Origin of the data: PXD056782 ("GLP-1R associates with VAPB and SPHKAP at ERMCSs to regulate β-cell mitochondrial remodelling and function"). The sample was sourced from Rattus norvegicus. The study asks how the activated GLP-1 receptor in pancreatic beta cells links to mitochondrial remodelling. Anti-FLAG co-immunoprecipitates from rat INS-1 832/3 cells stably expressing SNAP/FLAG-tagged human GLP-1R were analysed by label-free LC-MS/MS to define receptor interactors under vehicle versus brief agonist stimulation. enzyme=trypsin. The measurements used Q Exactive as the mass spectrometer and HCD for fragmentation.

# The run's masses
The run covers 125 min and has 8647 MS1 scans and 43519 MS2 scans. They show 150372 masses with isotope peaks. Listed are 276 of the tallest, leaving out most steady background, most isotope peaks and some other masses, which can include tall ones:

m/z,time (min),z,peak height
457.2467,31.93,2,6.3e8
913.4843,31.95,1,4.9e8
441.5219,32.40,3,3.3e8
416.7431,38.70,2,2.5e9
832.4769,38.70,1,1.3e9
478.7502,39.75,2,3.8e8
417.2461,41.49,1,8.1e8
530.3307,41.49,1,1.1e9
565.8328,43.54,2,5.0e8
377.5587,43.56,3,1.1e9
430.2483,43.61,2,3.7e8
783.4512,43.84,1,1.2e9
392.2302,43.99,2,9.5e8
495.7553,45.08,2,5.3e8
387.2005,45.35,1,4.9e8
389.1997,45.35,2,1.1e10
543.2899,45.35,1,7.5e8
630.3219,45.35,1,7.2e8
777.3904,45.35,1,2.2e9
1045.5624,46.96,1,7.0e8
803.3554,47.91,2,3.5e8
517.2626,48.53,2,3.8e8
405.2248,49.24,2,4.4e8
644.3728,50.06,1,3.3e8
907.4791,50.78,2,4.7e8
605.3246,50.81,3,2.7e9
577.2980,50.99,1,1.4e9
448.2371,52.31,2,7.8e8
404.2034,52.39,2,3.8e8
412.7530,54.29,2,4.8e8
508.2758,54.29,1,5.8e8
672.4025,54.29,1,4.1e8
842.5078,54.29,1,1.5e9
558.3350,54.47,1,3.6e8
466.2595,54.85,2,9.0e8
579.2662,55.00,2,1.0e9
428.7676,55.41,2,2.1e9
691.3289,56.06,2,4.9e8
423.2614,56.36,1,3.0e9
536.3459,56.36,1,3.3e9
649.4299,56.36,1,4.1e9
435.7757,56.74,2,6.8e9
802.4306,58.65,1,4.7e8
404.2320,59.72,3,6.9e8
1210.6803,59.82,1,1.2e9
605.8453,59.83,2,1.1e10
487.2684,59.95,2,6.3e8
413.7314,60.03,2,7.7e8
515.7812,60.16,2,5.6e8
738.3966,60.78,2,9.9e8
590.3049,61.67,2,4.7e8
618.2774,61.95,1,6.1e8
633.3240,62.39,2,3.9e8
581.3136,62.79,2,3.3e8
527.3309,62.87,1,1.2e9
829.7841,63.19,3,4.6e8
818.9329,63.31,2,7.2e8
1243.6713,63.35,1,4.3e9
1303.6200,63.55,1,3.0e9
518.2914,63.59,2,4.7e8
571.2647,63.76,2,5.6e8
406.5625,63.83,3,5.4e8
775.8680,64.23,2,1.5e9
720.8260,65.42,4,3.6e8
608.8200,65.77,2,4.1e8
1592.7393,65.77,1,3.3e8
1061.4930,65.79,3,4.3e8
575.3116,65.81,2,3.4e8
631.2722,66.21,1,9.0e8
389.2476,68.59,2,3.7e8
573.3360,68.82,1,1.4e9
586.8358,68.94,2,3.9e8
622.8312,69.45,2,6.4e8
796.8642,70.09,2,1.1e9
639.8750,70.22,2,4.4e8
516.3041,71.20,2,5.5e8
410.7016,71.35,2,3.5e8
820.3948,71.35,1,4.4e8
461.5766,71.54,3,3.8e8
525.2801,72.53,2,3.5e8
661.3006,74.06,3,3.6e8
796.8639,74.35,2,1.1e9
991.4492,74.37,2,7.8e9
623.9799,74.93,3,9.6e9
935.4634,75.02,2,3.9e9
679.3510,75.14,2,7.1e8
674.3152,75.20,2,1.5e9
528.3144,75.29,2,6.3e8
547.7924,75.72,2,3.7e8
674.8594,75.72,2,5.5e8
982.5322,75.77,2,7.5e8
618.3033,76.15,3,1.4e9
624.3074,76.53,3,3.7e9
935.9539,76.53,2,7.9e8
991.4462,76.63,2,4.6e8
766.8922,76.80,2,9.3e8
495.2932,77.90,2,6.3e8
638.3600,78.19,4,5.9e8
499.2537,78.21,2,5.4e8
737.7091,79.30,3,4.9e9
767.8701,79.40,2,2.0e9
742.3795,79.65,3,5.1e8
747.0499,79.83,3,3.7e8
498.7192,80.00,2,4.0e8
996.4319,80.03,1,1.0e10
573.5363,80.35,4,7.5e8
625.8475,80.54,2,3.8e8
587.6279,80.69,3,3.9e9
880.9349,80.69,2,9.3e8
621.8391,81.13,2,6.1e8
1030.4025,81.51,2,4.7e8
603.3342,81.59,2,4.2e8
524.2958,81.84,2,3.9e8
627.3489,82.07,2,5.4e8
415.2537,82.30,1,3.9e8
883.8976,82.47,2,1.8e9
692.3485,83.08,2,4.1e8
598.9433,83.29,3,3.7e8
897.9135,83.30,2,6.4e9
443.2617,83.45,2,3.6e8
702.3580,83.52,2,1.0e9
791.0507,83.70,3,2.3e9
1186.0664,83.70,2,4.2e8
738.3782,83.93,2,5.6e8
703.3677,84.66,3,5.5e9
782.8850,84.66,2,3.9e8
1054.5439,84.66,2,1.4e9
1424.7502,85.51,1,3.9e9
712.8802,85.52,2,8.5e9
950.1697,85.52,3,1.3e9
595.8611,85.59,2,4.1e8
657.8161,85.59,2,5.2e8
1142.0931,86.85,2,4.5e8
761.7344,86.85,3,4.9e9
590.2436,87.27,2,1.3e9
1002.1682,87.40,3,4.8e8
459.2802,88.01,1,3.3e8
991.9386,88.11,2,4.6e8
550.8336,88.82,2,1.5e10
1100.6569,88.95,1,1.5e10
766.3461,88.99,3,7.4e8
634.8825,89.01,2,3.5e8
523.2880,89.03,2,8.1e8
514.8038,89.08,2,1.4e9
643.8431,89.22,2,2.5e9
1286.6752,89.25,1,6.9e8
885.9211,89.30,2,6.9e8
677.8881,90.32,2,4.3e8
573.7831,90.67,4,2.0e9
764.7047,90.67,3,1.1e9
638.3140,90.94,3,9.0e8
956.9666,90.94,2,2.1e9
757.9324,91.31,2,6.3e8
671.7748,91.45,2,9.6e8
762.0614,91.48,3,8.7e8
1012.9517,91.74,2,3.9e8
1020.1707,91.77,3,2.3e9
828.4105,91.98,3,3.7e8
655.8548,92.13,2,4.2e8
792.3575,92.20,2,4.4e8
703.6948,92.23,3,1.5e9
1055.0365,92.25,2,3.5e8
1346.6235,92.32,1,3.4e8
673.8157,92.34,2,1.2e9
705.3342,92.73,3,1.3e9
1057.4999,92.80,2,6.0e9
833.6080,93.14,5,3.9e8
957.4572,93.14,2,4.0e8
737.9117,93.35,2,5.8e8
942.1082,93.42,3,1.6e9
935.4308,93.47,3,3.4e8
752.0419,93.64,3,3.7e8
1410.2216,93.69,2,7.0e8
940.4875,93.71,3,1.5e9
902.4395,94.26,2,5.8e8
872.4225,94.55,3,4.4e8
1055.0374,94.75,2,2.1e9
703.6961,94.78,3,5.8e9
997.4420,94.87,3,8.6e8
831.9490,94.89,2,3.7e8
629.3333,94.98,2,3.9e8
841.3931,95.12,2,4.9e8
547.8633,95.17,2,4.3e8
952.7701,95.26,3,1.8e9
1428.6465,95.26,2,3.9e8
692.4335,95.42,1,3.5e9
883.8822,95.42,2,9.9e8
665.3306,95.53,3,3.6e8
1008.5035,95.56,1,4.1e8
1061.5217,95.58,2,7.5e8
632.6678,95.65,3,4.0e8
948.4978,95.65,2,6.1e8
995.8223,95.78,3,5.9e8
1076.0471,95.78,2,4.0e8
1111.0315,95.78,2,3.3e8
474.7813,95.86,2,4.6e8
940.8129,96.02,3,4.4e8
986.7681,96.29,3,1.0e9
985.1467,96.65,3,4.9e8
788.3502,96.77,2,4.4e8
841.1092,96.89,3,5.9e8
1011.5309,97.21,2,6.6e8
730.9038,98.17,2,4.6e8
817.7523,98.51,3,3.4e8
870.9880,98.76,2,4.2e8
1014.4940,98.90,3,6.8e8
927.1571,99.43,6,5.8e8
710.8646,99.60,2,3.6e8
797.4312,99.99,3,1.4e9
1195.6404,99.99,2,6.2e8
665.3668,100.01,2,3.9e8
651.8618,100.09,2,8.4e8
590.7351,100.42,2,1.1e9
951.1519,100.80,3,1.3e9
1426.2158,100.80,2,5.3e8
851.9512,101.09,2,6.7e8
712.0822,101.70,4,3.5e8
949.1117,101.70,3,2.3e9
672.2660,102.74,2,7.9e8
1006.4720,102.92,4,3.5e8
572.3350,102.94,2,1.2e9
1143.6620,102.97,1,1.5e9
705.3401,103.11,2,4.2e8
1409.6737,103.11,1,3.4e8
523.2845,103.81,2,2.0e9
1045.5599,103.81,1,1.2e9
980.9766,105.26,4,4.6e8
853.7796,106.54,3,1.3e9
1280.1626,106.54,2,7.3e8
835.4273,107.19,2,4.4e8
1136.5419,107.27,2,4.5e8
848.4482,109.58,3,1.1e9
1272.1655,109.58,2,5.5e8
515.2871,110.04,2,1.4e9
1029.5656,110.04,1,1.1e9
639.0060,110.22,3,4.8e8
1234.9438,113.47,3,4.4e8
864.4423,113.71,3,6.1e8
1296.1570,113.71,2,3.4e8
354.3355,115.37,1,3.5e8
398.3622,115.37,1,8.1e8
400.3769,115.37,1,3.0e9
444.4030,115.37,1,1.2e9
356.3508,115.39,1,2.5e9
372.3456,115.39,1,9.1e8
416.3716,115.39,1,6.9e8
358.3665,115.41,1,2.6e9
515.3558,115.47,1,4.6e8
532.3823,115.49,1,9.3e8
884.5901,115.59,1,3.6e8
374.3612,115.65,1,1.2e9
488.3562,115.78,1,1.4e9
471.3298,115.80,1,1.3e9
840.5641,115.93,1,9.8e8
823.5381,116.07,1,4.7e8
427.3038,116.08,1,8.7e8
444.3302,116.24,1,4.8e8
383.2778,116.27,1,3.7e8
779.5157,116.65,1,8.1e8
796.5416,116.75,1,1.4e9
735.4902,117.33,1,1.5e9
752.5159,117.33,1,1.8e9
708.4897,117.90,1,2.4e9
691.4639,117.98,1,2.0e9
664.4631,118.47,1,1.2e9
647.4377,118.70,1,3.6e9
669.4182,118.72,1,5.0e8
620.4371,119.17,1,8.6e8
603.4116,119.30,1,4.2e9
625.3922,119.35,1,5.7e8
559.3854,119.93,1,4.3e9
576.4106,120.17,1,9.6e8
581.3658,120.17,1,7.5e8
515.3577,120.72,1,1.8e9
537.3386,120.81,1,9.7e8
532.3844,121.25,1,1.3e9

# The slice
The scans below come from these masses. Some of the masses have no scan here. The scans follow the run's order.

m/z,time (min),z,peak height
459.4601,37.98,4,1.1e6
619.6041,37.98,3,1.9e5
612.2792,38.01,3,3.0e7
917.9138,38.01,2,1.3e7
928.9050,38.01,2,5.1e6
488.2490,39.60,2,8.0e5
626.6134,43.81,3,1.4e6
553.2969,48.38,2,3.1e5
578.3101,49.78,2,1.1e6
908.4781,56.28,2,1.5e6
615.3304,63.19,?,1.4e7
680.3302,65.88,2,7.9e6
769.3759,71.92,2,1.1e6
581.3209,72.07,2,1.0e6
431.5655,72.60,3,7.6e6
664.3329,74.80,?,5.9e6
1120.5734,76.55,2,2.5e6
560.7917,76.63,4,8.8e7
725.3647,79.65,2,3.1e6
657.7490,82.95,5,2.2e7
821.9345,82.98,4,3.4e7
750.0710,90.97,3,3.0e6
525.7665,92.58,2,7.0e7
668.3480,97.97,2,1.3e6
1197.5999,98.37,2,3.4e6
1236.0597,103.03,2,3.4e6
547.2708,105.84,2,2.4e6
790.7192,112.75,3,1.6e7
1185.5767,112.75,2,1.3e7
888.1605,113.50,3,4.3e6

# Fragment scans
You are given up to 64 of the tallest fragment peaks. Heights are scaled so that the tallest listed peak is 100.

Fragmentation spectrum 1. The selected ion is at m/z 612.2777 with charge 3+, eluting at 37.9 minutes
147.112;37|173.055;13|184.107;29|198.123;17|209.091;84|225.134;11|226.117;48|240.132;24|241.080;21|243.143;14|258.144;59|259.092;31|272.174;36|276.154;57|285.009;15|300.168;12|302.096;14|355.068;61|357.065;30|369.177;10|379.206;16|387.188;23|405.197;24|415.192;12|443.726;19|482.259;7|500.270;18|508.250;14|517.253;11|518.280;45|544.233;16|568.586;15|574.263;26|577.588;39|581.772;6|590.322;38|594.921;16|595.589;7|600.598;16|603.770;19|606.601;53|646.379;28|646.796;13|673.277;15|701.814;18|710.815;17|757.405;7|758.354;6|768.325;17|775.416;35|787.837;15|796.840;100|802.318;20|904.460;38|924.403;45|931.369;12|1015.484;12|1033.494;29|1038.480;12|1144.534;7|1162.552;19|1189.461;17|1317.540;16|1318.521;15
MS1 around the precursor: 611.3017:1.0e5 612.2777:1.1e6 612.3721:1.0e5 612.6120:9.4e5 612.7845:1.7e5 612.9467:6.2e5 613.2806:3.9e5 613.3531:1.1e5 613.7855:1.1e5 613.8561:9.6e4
What each peak is: y1 +K = 147.11, y2 +E = 276.15, y3 +E = 405.20, y4 +L = 518.28, y5 +K = 646.38, y6 +E = 775.42, y7 +E = 904.46, y8 +E = 1033.49, y8++ = 517.25, y9 +E = 1162.55, y9++ = 581.77, y11++ +EE = 710.82, y12++ +D = 768.33, y13++ +G = 796.84, y14+++ +K = 574.26, b2 +NK = 243.14, b3 +G = 300.17, b4 +D = 415.19, b5 +E = 544.23, b6 +E = 673.28, b7 +E = 802.32, b8 +E = 931.37, b10 +EE = 1189.46, b11 +K = 1317.54, y2-H2O = 258.14, y3-H2O = 387.19, y4-H2O = 500.27, y6-H2O = 757.41, y6-H2O++ = 379.21, y7-H2O++ = 443.73, y8-H2O = 1015.48, y8-H2O++ = 508.25, y9-H2O = 1144.53, y11-H2O++ = 701.81, y13-H2O++ = 787.84, b2-H2O = 225.13, b2-NH3 = 226.12, a3 = 272.17, parent-NH3+++ = 606.60, internal-GD = 173.06, internal-EE-H2O = 241.08, internal-EE = 259.09, internal-GDE = 302.10
Ranking:
- NKGDEEEEEEKLEEK: 0.99

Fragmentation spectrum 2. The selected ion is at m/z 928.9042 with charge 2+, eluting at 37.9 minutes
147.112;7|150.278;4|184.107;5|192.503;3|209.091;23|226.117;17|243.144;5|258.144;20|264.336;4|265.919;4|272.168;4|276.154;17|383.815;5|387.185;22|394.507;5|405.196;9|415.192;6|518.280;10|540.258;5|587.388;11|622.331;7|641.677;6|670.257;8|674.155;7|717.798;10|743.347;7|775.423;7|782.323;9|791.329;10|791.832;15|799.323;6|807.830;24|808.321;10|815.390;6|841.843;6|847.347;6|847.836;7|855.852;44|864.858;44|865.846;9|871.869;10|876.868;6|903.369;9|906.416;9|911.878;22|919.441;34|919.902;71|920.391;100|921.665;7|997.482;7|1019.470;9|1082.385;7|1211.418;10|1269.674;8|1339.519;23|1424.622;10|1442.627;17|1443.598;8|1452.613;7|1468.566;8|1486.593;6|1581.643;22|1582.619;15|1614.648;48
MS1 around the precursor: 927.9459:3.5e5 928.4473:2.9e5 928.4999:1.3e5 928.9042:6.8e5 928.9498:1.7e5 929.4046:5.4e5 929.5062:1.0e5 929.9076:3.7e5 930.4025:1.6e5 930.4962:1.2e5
Relative to scan 1, the neutral mass is about 21.98 Da heavier. Shared peaks include scan 1's b2, b4, y1, y2, y3, y4 and y6. Moved by the same mass, divided by the ion's charge: scan 1's b10 to 1211.42, b11 to 1339.52, y13++ to 807.83.
What each peak is: y1 +K = 147.11, y2 +E = 276.15, y3 +E = 405.20, y4 +L = 518.28, y6 +EK = 775.42, y11 = 1442.63, y13 +GD = 1614.65, y13++ = 807.83, y14++ +K = 871.87, b2 +NK = 243.14, b4 +GD = 415.19, b9 = 1082.39, b10 +E = 1211.42, b11 +K = 1339.52, b11++ = 670.26, b12 +L = 1452.61, b13 +E = 1581.64, b13++ = 791.33, b14++ +E = 855.85, y2-H2O = 258.14, y3-H2O = 387.19, y13-NH3++ = 799.32, b2-NH3 = 226.12, b12-H2O++ = 717.80, b13-H2O++ = 782.32, b14-NH3++ = 847.35, a3 = 272.17, parent-H2O++ = 919.90, parent-NH3++ = 920.39, b13++ M+1 = 791.83
Ranking:
- NKGDEEEEEEKLEEK with a sodium ion in place of a proton (+21.982 Da); the site is not settled: 0.90

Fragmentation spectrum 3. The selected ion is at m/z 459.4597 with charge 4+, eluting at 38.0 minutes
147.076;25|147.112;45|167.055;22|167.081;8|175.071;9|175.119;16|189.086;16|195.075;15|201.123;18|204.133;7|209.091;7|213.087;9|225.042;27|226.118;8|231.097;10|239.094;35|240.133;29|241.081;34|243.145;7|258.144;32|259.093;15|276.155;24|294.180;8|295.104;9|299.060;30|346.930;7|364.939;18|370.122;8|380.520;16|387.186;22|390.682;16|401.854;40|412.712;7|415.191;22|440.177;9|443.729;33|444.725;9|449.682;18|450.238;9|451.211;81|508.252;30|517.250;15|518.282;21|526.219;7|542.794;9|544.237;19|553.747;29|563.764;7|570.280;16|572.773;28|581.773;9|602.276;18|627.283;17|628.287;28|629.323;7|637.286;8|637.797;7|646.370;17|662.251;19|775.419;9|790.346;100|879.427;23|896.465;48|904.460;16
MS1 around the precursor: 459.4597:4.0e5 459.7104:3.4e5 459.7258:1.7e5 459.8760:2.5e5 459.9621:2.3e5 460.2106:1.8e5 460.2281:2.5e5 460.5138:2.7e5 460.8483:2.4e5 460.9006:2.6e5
Same neutral mass as scan 1, in a different charge state and at about the same time. The peaks in common include that scan's y1, y2, y4, y5, y6, y7, y8++ and y9++.
What each peak is: y1 +K = 147.11, y2 +E = 276.16, y4 +LE = 518.28, y5 +K = 646.37, y6 +E = 775.42, y7 +E = 904.46, y8++ +E = 517.25, y9++ +E = 581.77, b2 +NK = 243.15, b4 +GD = 415.19, b5 +E = 544.24, y2-H2O = 258.14, y3-H2O = 387.19, y7-H2O++ = 443.73, y8-H2O++ = 508.25, y9-H2O++ = 572.77, y10-H2O++ = 637.29, b2-NH3 = 226.12, b5-H2O = 526.22
Ranking:
- NKGDEEEEEEKLEEK: 0.99

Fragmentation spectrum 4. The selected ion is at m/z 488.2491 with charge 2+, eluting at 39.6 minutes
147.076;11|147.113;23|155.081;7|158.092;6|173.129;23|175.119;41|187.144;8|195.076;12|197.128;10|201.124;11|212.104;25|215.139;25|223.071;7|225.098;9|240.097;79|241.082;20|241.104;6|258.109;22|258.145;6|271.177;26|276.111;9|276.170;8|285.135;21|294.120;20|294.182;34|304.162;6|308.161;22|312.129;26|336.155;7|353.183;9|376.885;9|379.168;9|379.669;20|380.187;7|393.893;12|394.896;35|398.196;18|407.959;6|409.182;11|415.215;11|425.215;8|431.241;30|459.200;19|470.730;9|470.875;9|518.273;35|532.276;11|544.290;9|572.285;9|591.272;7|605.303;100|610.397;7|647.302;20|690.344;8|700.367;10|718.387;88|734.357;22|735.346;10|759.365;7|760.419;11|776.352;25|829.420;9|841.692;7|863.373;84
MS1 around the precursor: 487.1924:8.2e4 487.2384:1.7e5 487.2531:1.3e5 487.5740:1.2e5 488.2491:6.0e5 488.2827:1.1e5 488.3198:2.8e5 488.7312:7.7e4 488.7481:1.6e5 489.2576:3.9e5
What each peak is: y1 +K = 147.11, y2 +F = 294.18, y3 +H = 431.24, y4 +S = 518.27, y5 +S = 605.30, y6 +L = 718.39, b2 +EQ = 258.11, y2-H2O = 276.17, y7-NH3 = 829.42, y7-NH3++ = 415.22, b2-H2O = 240.10, b2-NH3 = 241.08, b3-H2O = 353.18, internal-SSH-H2O = 294.12, internal-SSH = 312.13, internal-LSSH = 425.22, internal-SSHF = 459.20
Ranking:
- EQLSSHFK: 0.99

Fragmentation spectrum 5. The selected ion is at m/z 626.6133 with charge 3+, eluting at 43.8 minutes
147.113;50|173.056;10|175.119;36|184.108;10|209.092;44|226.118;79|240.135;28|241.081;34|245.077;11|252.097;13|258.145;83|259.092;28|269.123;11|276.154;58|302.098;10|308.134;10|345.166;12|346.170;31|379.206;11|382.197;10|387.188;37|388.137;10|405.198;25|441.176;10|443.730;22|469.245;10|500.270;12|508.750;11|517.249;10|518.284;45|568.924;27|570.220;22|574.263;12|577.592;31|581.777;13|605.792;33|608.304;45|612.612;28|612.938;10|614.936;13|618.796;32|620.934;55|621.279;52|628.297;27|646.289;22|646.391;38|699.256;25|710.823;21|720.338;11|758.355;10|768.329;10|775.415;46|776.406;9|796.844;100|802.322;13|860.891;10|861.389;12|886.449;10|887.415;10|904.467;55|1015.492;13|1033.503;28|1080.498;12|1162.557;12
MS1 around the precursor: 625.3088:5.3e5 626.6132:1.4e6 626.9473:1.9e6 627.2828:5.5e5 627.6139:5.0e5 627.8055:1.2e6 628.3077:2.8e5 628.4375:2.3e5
Against scan 1, this peptide measures about 43.01 Da heavier. The peaks in common include that scan's y8, y8++, y9, y9++, y11++, y12++, y13++ and y14+++.
What each peak is: y1 +K = 147.11, y2 +E = 276.15, y3 +E = 405.20, y4 +L = 518.28, y6 +EK = 775.42, y7 +E = 904.47, y8 +E = 1033.50, y8++ = 517.25, y9 +E = 1162.56, y9++ = 581.78, y10++ +E = 646.29, y11++ +E = 710.82, y12++ +D = 768.33, y13++ +G = 796.84, y14++ +K = 860.89, y14+++ = 574.26, y2-H2O = 258.15, y3-H2O = 387.19, y4-H2O = 500.27, y6-H2O++ = 379.21, y7-H2O = 886.45, y7-H2O++ = 443.73, y8-H2O = 1015.49, y8-NH3++ = 508.75, b2-NH3 = 269.12, b4-NH3 = 441.18, b5-NH3 = 570.22, b6-NH3 = 699.26, parent-NH3+++ = 620.93, internal-GD = 173.06, internal-EE-H2O = 241.08, internal-DE = 245.08, internal-EE = 259.09, internal-GDE = 302.10, internal-EEE = 388.14, y14++ M+1 = 861.39
Ranking:
- [Carbamyl]-NKGDEEEEEEKLEEK: 0.90

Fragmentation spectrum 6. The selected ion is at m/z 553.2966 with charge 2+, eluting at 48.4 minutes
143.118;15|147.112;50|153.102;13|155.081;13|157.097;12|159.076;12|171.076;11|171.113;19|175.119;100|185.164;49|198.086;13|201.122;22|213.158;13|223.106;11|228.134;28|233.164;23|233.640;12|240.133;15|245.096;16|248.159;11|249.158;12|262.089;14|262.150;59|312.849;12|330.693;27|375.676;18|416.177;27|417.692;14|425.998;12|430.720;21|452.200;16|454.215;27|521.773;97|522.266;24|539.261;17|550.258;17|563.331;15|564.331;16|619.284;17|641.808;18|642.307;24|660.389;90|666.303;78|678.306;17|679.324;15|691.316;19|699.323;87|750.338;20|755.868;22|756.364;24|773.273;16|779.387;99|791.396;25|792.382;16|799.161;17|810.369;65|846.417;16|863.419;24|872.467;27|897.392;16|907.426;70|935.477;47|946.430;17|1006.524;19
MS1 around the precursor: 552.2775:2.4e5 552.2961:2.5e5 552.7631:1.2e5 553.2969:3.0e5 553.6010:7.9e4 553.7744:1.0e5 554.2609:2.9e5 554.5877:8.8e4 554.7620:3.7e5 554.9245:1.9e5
What each peak is: y1 +R = 175.12, y2 +S = 262.15, y6 = 666.30, y7 +L = 779.39, y9 +GV = 935.48, y10 +A = 1006.52, b2 +VA = 171.11, b3 +G = 228.13, b2-H2O = 153.10, a2 = 143.12
Ranking:
- VAGVLTSTDSR: 0.99

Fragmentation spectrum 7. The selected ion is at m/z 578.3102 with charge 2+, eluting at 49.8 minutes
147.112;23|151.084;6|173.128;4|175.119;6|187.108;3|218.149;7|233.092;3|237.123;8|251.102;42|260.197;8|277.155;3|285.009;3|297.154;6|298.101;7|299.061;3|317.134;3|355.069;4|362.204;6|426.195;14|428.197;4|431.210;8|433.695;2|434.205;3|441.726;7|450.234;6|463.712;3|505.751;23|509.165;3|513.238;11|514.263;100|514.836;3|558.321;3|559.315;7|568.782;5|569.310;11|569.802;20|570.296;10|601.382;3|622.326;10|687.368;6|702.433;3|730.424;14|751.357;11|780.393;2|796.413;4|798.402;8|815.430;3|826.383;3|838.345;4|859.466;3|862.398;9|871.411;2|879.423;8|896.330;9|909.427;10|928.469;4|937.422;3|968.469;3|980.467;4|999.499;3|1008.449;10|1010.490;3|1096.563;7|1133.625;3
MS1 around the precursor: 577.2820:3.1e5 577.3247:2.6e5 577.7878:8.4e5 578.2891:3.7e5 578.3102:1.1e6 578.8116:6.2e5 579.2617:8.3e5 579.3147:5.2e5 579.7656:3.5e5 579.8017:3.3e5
What each peak is: -
Ranking: unassigned

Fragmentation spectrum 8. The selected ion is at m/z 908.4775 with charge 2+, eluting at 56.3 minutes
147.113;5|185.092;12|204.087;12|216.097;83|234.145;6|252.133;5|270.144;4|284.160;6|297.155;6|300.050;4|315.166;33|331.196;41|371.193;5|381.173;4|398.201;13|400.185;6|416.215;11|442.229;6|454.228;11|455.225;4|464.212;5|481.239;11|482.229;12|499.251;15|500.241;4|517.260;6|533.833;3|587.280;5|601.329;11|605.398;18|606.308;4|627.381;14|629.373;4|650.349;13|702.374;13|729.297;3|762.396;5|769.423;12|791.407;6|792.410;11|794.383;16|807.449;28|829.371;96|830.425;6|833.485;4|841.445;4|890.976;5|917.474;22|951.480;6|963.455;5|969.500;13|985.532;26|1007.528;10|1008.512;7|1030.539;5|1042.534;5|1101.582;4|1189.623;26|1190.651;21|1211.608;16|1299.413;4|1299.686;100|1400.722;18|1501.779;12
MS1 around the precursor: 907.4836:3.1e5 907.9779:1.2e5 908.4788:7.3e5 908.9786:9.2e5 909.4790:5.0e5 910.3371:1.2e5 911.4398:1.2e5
What each peak is: y1 +K = 147.11, y2 +S = 234.15, y3 +P = 331.20, y6 +AAQ = 601.33, y7 +T = 702.37, y8 +Q = 830.43, y9 +S = 917.47, y10 +L = 1030.54, y11 +A = 1101.58, y13 +PT = 1299.69, y13++ = 650.35, y14 +T = 1400.72, y15 +T = 1501.78, b2 +TN = 216.10, b3 +V = 315.17, b4 +T = 416.22, b5 +T = 517.26, y4-NH3 = 442.23, y16-NH3++ = 792.41, b3-H2O = 297.16, b4-H2O = 398.20, b5-H2O = 499.25, b5-NH3 = 500.24, b10-NH3 = 969.50, internal-PS = 185.09, internal-PTA-H2O = 252.13, internal-PTA = 270.14, internal-TPTA = 371.19
Ranking:
- TNVTTPTALSQTAAQPSK: 0.99

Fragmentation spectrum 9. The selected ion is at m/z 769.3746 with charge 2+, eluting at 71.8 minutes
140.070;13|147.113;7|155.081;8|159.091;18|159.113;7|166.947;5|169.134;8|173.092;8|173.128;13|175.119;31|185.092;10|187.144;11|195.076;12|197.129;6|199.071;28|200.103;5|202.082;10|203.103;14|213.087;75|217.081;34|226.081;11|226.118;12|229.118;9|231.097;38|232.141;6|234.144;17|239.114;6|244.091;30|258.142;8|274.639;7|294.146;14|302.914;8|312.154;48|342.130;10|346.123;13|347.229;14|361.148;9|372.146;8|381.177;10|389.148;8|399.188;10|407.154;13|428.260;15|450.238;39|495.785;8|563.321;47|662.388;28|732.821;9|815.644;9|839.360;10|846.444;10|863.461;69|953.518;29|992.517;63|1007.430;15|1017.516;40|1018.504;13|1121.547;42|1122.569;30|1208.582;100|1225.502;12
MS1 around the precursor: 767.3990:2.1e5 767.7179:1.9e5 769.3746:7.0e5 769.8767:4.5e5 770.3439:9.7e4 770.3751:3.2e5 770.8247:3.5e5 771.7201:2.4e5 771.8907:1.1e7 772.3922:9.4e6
What each peak is: y1 +K = 147.11, y2 +S = 234.14, y3 +L = 347.23, y4 +C = 450.24, y5 +L = 563.32, y6 +V = 662.39, y8 +SN = 863.46, y9 +E = 992.52, y10 +E = 1121.55, y11 +S = 1208.58, b2 +ET = 231.10, y8-NH3 = 846.44, b2-H2O = 213.09, b3-H2O = 312.15, b4-H2O = 399.19, a2 = 203.10, internal-SE-H2O = 199.07, internal-SN = 202.08, internal-SE = 217.08, internal-SEE = 346.12
Ranking:
- ETVSEESNVLCLSK: 0.99

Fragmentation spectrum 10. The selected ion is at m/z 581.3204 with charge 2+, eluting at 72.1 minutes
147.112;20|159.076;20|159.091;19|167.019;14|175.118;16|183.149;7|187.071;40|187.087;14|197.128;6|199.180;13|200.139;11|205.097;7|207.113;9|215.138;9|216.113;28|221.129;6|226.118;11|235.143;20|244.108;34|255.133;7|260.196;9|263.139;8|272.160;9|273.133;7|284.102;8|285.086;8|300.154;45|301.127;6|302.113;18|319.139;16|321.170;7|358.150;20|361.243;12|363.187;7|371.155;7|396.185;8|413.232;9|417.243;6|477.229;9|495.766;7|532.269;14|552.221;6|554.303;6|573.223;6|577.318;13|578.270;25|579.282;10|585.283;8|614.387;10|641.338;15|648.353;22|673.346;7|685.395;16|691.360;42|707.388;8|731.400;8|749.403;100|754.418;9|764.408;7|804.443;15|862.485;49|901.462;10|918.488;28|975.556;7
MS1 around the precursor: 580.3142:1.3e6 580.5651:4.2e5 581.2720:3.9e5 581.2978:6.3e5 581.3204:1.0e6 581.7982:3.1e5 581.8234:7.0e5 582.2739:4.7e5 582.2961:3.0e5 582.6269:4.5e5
What each peak is: y1 +K = 147.11, y2 +L = 260.20, y3 +T = 361.24, y5 +SE = 577.32, y6 +A = 648.35, y7 +T = 749.40, y8 +I = 862.49, b2 +DA = 187.07, b3 +L = 300.15, a2 = 159.08, a3 = 272.16
Ranking:
- DALITASETLK: 0.99

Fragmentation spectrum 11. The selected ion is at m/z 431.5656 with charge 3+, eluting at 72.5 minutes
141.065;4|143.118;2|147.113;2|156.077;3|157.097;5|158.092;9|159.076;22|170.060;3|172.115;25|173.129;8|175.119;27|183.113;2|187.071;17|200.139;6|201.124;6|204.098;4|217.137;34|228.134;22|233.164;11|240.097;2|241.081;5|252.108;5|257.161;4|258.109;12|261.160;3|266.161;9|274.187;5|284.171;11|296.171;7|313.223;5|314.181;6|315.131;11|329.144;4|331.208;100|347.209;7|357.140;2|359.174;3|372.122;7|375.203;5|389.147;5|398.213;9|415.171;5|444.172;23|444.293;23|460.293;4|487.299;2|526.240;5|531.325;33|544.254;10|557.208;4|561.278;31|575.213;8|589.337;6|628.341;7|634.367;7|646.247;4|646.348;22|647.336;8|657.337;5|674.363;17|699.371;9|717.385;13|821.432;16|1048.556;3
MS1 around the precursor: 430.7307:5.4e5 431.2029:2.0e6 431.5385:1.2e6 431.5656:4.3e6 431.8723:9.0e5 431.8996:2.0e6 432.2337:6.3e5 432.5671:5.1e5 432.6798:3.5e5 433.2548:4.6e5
What each peak is: y1 +K = 147.11, y2 +H = 284.17, y3 +N = 398.21, y4 +Y = 561.28, y5 +I = 674.36, y6 +F = 821.43, y9 +GGL = 1048.56, b4 = 359.17, y2-H2O = 266.16, y4-NH3 = 544.25, y5-NH3 = 657.34, a2 = 217.14
Ranking:
- MIGGLFIYNHK: 0.99
Probably co-isolated: DAQEMADSLGVR/3 at m/z 431.20, with y1 = 175.12, b2 = 187.07, y2 = 274.19, b3 = 315.13, y3 = 331.21, b4 = 444.17, y4 = 444.29, y5 = 531.33, b5 = 575.21, b6 = 646.25, y6 = 646.35, y7 = 717.39

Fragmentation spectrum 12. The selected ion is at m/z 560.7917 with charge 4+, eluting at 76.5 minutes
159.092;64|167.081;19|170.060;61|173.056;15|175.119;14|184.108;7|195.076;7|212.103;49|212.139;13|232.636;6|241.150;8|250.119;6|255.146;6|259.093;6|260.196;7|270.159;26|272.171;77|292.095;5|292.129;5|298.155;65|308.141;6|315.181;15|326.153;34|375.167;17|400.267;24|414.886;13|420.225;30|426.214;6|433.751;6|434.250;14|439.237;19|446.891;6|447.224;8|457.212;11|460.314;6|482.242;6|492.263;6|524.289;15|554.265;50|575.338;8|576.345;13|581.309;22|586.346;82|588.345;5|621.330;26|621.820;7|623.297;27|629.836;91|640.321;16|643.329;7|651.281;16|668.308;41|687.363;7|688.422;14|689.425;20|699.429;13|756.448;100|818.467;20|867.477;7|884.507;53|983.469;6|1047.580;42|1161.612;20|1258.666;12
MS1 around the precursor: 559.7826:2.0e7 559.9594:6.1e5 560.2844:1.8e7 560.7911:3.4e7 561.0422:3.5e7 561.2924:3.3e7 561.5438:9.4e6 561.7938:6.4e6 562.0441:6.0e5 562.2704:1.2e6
What each peak is: y1 +R = 175.12, y2 +P = 272.17, y3 +K = 400.27, y4 +W = 586.35, y5 +I = 699.43, y6 +G = 756.45, y7 +Q = 884.51, y8 +Y = 1047.58, y8++ = 524.29, y9 +N = 1161.61, y9++ = 581.31, y10 +P = 1258.67, y10++ = 629.84, y10+++ = 420.23, b2 +WK = 315.18, b4++ +PP = 255.15, b5 +M = 640.32, y7-NH3 = 867.48, y7-NH3++ = 434.25, y10-NH3++ = 621.33, b2-NH3 = 298.16, b4-NH3 = 492.26, b5-NH3 = 623.30, b7-NH3++ = 426.21, internal-NP-CO = 184.11, internal-NP = 212.10, internal-YQ = 292.13, internal-PPM = 326.15, internal-PNY = 375.17, internal-PPMI = 439.24, internal-PMID = 457.21, internal-PPMID = 554.27, internal-PPMIDN = 668.31, W immonium = 159.09
Ranking:
- WKPPMIDNPNYQGIWKPR: 0.99

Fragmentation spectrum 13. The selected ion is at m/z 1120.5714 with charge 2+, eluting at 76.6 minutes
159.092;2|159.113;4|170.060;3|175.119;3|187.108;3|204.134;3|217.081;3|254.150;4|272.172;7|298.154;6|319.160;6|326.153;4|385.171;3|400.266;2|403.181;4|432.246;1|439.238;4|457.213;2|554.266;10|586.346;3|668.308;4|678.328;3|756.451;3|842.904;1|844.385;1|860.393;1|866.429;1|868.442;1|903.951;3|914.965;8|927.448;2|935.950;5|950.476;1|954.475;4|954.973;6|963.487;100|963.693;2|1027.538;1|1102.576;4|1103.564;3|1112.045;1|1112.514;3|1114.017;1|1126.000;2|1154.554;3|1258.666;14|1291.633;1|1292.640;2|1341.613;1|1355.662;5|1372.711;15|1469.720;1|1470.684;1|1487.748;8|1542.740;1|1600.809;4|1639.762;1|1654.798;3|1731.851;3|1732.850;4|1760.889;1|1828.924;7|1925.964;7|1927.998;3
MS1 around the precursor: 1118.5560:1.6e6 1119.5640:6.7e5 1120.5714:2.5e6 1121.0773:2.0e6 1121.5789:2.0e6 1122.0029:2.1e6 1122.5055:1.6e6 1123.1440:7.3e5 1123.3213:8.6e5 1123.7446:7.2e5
The same neutral mass as scan 12, in a different charge state and at about the same time. The peaks in common include scan 12's y1, y2, y3, y4, y6 and y10.
What each peak is: y1 +R = 175.12, y2 +P = 272.17, y3 +K = 400.27, y4 +W = 586.35, y6 +GI = 756.45, y10 = 1258.67, y11 +N = 1372.71, y12 +D = 1487.75, y13 +I = 1600.81, y14 +M = 1731.85, y14++ = 866.43, y15 +P = 1828.92, y15++ = 914.97, y16 +P = 1925.96, y16++ = 963.49, y17++ +K = 1027.54, b7 = 868.44, b14 = 1654.80, y12-H2O = 1469.72, y16-H2O++ = 954.48, y16-NH3++ = 954.97, b2-NH3 = 298.15, parent-NH3++ = 1112.05, internal-PPM = 326.15, internal-PPMI = 439.24, internal-PMID = 457.21, internal-PPMID = 554.27, internal-PPMIDN = 668.31, W immonium = 159.09, y14 M+1 = 1732.85
Ranking:
- WKPPMIDNPNYQGIWKPR: 0.99

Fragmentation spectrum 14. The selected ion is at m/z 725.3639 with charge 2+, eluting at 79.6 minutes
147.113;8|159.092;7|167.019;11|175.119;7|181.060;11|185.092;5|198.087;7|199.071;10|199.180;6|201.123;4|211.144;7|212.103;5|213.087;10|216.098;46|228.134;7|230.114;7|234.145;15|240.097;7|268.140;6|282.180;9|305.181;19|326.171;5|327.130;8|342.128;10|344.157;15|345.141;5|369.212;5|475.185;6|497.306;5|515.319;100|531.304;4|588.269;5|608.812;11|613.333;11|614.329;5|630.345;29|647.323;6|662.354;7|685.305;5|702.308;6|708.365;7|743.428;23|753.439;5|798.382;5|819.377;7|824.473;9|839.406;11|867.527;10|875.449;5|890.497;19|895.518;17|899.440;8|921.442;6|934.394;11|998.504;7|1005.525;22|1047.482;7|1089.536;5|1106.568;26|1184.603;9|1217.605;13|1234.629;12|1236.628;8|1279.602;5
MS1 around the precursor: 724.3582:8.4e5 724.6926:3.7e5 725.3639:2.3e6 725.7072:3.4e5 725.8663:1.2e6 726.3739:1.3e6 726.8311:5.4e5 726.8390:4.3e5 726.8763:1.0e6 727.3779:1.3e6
What each peak is: y1 +K = 147.11, y2 +S = 234.15, y3 +A = 305.18, y5 +PL = 515.32, y6 +D = 630.35, y7 +I = 743.43, y8 +F = 890.50, y9 +D = 1005.53, y10 +T = 1106.57, y11 +Q = 1234.63, b2 +SQ = 216.10, b3 +Q = 344.16, y5-H2O = 497.31, y10-NH3 = 1089.54, y11-NH3 = 1217.61, y11-H2O++ = 608.81, b2-H2O = 198.09, b2-NH3 = 199.07, b3-NH3 = 327.13, internal-DP-CO = 185.09, internal-PL = 211.14, internal-QT-H2O = 212.10, internal-DP = 213.09, internal-QT = 230.11, internal-PLA = 282.18, internal-IDP = 326.17, internal-QTD = 345.14, internal-PLAS = 369.21
Ranking:
- SQQTDFIDPLASK: 0.99

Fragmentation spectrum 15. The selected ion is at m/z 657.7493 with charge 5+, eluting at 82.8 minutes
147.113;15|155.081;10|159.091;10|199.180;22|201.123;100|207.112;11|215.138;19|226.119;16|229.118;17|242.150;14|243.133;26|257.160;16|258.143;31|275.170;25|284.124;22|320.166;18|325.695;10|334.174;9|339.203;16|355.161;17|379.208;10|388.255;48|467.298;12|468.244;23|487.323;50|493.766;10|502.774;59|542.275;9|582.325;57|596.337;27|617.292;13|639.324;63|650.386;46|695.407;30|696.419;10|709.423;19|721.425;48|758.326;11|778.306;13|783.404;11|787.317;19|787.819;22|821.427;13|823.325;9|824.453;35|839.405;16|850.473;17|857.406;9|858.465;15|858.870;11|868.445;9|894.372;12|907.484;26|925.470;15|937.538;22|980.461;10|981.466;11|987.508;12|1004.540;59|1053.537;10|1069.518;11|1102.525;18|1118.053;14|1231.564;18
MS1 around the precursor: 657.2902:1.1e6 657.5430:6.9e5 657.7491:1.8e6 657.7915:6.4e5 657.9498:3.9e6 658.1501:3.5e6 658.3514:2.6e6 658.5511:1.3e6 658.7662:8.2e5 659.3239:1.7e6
What each peak is: y1 +K = 147.11, y2 +Q = 275.17, y3 +I = 388.26, y4 +V = 487.32, y5 +Y = 650.39, y5++ = 325.70, y6 +A = 721.43, y7 +E = 850.47, y8 +G = 907.48, y9 +P = 1004.54, y9++ = 502.77, y18++ = 1053.54, y19++ +E = 1118.05, y20+++ +I = 783.40, b2 +DI = 229.12, b5 +KPQ = 582.33, b6 +L = 695.41, b7 +E = 824.45, b8 +L = 937.54, y2-H2O = 257.16, y2-NH3 = 258.14, y9-NH3 = 987.51, y9-H2O++ = 493.77, y15-NH3++ = 858.47, b3-H2O = 339.20, a2 = 201.12, internal-PG = 155.08, internal-LE-CO = 215.14, internal-PQ = 226.12, internal-QL = 242.15, internal-LE = 243.13, internal-EPG = 284.12, internal-AYV = 334.17, internal-PGEA = 355.16, internal-IKPQ = 467.30, internal-PQLE = 468.24, internal-PGEAYV = 617.29
Ranking:
- DIKPQLELIEDEEKLKETEPGEAYVIQK: 0.99

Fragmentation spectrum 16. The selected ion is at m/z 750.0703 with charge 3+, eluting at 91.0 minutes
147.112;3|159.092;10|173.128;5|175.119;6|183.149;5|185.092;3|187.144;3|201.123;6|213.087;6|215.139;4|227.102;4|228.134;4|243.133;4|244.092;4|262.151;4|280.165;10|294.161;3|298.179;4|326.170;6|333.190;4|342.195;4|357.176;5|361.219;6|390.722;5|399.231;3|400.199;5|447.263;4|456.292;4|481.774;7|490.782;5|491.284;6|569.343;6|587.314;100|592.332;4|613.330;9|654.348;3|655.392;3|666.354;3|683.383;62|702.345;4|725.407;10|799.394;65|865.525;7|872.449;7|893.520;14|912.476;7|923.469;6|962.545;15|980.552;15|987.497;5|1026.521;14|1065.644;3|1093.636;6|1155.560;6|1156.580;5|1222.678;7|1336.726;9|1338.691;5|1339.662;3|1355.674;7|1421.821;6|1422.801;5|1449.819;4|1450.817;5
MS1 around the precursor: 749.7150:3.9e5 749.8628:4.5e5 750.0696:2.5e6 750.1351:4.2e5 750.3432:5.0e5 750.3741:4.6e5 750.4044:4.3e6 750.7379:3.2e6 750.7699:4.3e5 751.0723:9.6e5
What each peak is: y1 +R = 175.12, y2 +S = 262.15, y3 +V = 361.22, y5 +PE = 587.31, y5++ = 294.16, y6 +D = 702.35, y7 +P = 799.39, y7++ = 400.20, y8 +L = 912.48, y9 +N = 1026.52, y10 +E = 1155.56, y12 +SL = 1355.67, b3 +RLE = 399.23, b5 +GL = 569.34, b6 +N = 683.38, b6++ = 342.20, b7++ +P = 390.72, b8 +L = 893.52, b8++ = 447.26, b9 +S = 980.55, b9++ = 490.78, b10 +L = 1093.64, b11 +E = 1222.68, b12 +N = 1336.73, b13++ +L = 725.41, b6-NH3 = 666.35, b6-H2O++ = 333.19, b9-H2O = 962.55, b9-H2O++ = 481.77, a6 = 655.39, a8 = 865.53, a10 = 1065.64, internal-LS-CO = 173.13, internal-PD-CO = 185.09, internal-LS = 201.12, internal-PD = 213.09, internal-LE-CO = 215.14, internal-PE = 227.10, internal-LN = 228.13, internal-LE = 243.13, internal-EN = 244.09, internal-LPD = 326.17, internal-LEN = 357.18, internal-PLSLEN = 654.35, b9++ M+1 = 491.28
Ranking:
- RLEGLNPLSLENLPDPEVSR: 0.99

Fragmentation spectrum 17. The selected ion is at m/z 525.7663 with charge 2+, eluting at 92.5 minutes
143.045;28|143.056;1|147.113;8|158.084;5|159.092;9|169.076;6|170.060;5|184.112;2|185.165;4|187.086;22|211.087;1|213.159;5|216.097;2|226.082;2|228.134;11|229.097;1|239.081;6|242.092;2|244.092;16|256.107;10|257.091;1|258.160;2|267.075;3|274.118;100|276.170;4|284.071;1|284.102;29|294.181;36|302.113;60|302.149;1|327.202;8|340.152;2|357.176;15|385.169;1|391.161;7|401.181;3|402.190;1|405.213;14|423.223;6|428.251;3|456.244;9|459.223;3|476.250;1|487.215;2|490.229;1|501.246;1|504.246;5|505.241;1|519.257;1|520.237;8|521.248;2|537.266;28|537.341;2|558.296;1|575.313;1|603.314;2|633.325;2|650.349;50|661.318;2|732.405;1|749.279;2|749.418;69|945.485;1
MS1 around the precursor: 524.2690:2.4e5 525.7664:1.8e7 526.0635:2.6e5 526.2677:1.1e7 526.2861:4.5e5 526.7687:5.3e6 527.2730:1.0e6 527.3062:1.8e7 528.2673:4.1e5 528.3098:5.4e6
What each peak is: y1 +K = 147.11, y2 +F = 294.18, y3 +E = 423.22, y4 +N = 537.27, y5 +L = 650.35, y6 +V = 749.42, b2 +DW = 302.11, b3 +V = 401.18, y2-H2O = 276.17, y3-H2O = 405.21, y4-H2O = 519.26, y4-NH3 = 520.24, y5-NH3 = 633.33, b2-H2O = 284.10, a2 = 274.12, internal-VL-CO = 185.17, internal-VL = 213.16, internal-NE-CO = 216.10, internal-NE-H2O = 226.08, internal-LN = 228.13, internal-NE = 244.09, internal-VLN = 327.20, internal-LNE = 357.18, internal-NEF = 391.16, internal-VLNE = 456.24, internal-LNEF = 504.25, W immonium = 159.09
Ranking:
- DWVLNEFK: 0.99

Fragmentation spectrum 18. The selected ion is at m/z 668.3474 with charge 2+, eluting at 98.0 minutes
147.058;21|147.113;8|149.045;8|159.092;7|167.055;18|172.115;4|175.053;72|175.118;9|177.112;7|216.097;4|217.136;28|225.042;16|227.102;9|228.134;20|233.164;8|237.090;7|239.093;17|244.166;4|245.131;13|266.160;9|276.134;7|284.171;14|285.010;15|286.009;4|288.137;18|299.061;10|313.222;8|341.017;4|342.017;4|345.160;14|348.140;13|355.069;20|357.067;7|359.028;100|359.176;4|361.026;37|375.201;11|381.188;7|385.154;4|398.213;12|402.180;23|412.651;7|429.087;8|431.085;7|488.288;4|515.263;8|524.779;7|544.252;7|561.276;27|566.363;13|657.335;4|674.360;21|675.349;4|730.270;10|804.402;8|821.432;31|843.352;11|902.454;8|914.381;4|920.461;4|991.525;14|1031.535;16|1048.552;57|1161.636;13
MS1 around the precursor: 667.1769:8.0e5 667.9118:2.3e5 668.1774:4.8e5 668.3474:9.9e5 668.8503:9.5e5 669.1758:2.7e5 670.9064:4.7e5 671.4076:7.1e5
Compared with scan 11, the neutral mass is about 43.01 Da heavier. Shared peaks include scan 11's y1, y2, y3, y4, y5, y6 and y9. Moved by the same mass: scan 11's b4 to 402.18.
What each peak is: y1 +K = 147.11, y2 +H = 284.17, y3 +N = 398.21, y4 +Y = 561.28, y5 +I = 674.36, y6 +F = 821.43, y8 +GL = 991.53, y9 +G = 1048.55, y9++ = 524.78, y10 +I = 1161.64, b1 +[Carbamyl]-M = 175.05, b2 +I = 288.14, b3 +G = 345.16, b4 +G = 402.18, b5 +L = 515.26, y2-H2O = 266.16, y3-NH3 = 381.19, y4-NH3 = 544.25, y5-NH3 = 657.34, y6-NH3 = 804.40, y9-NH3 = 1031.54, b8-H2O = 920.46, a1 = 147.06, internal-IGG = 228.13, internal-GGLF = 375.20
Ranking:
- [Carbamyl]-MIGGLFIYNHK: 0.90

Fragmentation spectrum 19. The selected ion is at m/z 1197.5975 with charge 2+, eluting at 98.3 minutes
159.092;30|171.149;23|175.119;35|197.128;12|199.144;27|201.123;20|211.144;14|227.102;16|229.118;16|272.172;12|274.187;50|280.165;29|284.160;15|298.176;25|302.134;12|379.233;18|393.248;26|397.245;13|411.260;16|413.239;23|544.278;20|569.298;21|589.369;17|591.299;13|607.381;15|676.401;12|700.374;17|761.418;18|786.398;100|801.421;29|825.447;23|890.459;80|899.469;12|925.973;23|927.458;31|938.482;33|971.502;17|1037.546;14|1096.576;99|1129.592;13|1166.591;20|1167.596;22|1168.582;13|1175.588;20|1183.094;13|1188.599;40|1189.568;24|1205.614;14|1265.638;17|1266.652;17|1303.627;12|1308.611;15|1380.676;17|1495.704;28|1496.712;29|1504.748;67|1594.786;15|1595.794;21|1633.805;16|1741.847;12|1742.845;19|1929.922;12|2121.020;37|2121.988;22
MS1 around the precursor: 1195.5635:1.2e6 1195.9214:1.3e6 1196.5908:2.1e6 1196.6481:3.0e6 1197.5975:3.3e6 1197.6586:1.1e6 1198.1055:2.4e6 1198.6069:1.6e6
What each peak is: -
Ranking: no peptide assigned

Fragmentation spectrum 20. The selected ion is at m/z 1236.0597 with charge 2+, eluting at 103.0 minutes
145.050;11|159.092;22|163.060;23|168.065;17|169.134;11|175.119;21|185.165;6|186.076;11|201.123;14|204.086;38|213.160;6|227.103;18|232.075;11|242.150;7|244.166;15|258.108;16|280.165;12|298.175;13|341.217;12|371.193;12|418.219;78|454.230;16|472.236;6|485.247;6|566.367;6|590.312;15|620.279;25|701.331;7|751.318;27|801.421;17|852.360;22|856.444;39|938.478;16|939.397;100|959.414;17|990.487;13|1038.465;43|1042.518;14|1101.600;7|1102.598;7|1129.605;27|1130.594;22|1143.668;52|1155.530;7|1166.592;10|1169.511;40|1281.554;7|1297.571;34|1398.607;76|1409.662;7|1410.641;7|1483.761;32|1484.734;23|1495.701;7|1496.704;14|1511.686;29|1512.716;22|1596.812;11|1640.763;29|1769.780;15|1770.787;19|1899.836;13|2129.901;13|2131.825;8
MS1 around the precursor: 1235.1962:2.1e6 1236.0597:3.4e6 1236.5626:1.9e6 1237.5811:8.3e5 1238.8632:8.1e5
What each peak is: y1 +R = 175.12, y3 +GW = 418.22, y5 +SD = 620.28, y6 +M = 751.32, y7 +T = 852.36, y8 +S = 939.40, y9 +V = 1038.47, y10 +M = 1169.51, y11 +Q = 1297.57, y12 +T = 1398.61, y13 +L = 1511.69, y14 +E = 1640.76, y15 +E = 1769.78, y18 +CQE = 2129.90, b2 +VL = 213.16, b3 +Q = 341.22, b6 +CQE = 701.33, b8 +EE = 959.41, b10-H2O = 1155.53, a2 = 185.17, internal-QC = 232.08, internal-LQ = 242.15, internal-QE = 258.11, internal-ELTQ = 472.24, W immonium = 159.09, y15 M+1 = 1770.79
Ranking:
- VLQCQEEELTQMVSTMSDGWR at M+1: 0.99

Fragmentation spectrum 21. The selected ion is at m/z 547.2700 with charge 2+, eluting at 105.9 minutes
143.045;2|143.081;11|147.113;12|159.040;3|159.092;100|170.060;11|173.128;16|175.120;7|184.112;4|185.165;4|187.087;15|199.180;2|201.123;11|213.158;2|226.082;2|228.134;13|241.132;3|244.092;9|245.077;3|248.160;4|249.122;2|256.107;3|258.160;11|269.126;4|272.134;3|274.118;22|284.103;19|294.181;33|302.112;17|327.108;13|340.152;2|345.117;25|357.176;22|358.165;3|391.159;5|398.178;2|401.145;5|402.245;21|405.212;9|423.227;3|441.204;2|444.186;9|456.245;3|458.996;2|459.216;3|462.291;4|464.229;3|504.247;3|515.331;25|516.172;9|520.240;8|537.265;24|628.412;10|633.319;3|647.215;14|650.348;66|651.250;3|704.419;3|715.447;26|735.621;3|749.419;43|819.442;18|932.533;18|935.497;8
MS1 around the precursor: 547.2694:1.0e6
Relative to scan 17, this peptide measures about 43.01 Da heavier. Shared peaks include scan 17's y1, y2, y3, y4, y5 and y6. Shifted by that mass: that scan's b2 to 345.12, b3 to 444.19.
What each peak is: y1 +K = 147.11, y2 +F = 294.18, y3 +E = 423.23, y4 +N = 537.27, y5 +L = 650.35, y6 +V = 749.42, y7 +W = 935.50, b1 +[Carbamyl]-D = 159.04, b2 +W = 345.12, b3 +V = 444.19, y3-H2O = 405.21, y4-NH3 = 520.24, y5-NH3 = 633.32, b2-H2O = 327.11, internal-VL-CO = 185.17, internal-VL = 213.16, internal-NE-H2O = 226.08, internal-LN = 228.13, internal-NE = 244.09, internal-LNE = 357.18, internal-NEF = 391.16, internal-VLNE = 456.25, internal-LNEF = 504.25, W immonium = 159.09
Ranking:
- [Carbamyl]-DWVLNEFK: 0.85
- something unlisted: 0.15

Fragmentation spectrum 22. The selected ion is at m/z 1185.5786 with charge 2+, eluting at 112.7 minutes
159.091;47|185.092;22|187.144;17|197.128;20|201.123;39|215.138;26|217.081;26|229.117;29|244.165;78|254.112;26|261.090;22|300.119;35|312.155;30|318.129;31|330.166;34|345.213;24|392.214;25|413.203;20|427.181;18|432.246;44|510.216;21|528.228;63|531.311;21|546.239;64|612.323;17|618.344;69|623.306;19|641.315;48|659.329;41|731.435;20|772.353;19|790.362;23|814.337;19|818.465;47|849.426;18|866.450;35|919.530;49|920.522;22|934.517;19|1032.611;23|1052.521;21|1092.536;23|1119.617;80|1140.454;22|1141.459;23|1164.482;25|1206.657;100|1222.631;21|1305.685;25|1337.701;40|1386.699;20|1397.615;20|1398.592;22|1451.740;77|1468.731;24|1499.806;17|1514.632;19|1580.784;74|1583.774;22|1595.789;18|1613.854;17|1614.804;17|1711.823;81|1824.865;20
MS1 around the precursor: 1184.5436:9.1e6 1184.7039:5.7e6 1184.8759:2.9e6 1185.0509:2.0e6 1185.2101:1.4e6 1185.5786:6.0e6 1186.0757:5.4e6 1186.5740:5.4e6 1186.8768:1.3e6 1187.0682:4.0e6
What each peak is: y2 +PK = 244.17, y3 +T = 345.21, y4 +S = 432.25, y5 +V = 531.31, y6 +S = 618.34, y7 +L = 731.44, y8 +S = 818.47, y11 +SLT = 1119.62, y12 +S = 1206.66, y13 +M = 1337.70, y14 +N = 1451.74, y15 +E = 1580.78, y16 +M = 1711.82, b2 +DL = 229.12, b3 +T = 330.17, b5 +DT = 546.24, b6 +L = 659.33, b7 +M = 790.36, b10 +ENM = 1164.48, b3-H2O = 312.16, b4-H2O = 427.18, b5-H2O = 528.23, b6-H2O = 641.32, b7-H2O = 772.35, a2 = 201.12, internal-LT-CO = 187.14, internal-LT-H2O = 197.13, internal-LT = 215.14, internal-TD = 217.08, internal-ME = 261.09, internal-TDT-H2O = 300.12, internal-TDT = 318.13
Ranking:
- DLTDTLMENMSSLTSLSVSTPK: 0.99

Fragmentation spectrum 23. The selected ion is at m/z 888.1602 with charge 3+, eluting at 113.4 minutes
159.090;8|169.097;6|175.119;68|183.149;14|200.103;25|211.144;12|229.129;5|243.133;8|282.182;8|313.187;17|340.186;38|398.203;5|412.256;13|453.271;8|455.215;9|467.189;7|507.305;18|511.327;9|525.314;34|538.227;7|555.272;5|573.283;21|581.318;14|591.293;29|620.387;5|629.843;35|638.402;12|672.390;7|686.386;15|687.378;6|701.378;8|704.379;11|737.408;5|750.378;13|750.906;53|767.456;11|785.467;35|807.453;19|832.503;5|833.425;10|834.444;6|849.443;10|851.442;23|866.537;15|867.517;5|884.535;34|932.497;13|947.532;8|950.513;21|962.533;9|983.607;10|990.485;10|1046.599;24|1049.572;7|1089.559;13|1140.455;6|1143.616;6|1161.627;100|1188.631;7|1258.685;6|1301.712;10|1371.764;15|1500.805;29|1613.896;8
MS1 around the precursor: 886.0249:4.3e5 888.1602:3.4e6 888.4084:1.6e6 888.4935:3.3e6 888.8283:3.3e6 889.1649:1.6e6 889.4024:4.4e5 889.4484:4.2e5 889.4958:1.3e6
What each peak is: y1 +R = 175.12, y5 = 591.29, y6 +L = 704.38, y7 +F = 851.44, y8 +V = 950.51, y9 +V = 1049.57, b2 +AQ = 200.10, b3 +L = 313.19, b4 +V = 412.26, b5 +V = 511.33, b8 +IAH = 832.50, b9 +D = 947.53, b10 +V = 1046.60, b11 +D = 1161.63, b11++ = 581.32, b12 +P = 1258.69, b12++ = 629.84, b13 +I = 1371.76, b13++ = 686.39, b14 +E = 1500.81, b14++ = 750.91, b15 +L = 1613.90, b15++ = 807.45, b11-H2O = 1143.62, internal-PA = 169.10, internal-PI-CO = 183.15, internal-PI = 211.14, internal-IE = 243.13, internal-LPA = 282.18, internal-PIE = 340.19, internal-PIEL = 453.27, internal-DPIE = 455.22, internal-HDVD = 467.19
Ranking:
- AQLVVIAHDVDPIELVVFLPALC[Dioxidation]R: 0.85
- something unlisted: 0.15

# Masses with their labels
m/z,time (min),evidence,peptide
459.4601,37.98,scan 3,NKGDEEEEEEKLEEK
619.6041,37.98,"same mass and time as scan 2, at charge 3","NKGDEEEEEEKLEEK and a sodium ion in place of a proton (+21.982 Da), position not fixed by the fragments"
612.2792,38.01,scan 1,NKGDEEEEEEKLEEK
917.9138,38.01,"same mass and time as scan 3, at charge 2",NKGDEEEEEEKLEEK
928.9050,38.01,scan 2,NKGDEEEEEEKLEEK with a sodium ion in place of a proton (+21.982 Da); the site is not settled
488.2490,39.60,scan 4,EQLSSHFK
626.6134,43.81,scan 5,[Carbamyl]-NKGDEEEEEEKLEEK
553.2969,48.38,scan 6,VAGVLTSTDSR
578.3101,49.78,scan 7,unknown
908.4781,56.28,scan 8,TNVTTPTALSQTAAQPSK
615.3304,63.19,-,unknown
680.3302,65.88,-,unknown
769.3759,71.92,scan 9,ETVSEESNVLCLSK
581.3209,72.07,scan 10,DALITASETLK
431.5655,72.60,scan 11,MIGGLFIYNHK
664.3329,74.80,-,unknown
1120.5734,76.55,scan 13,WKPPMIDNPNYQGIWKPR
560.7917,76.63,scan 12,WKPPMIDNPNYQGIWKPR
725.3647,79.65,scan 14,SQQTDFIDPLASK
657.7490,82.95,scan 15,DIKPQLELIEDEEKLKETEPGEAYVIQK
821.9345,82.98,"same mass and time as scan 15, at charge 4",DIKPQLELIEDEEKLKETEPGEAYVIQK
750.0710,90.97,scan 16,RLEGLNPLSLENLPDPEVSR
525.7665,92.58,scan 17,DWVLNEFK
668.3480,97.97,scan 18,[Carbamyl]-MIGGLFIYNHK
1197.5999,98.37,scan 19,unknown
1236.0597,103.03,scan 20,VLQCQEEELTQMVSTMSDGWR at M+1
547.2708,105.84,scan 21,[Carbamyl]-DWVLNEFK
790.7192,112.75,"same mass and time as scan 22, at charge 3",DLTDTLMENMSSLTSLSVSTPK
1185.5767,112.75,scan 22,DLTDTLMENMSSLTSLSVSTPK
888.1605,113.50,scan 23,AQLVVIAHDVDPIELVVFLPALC[Dioxidation]R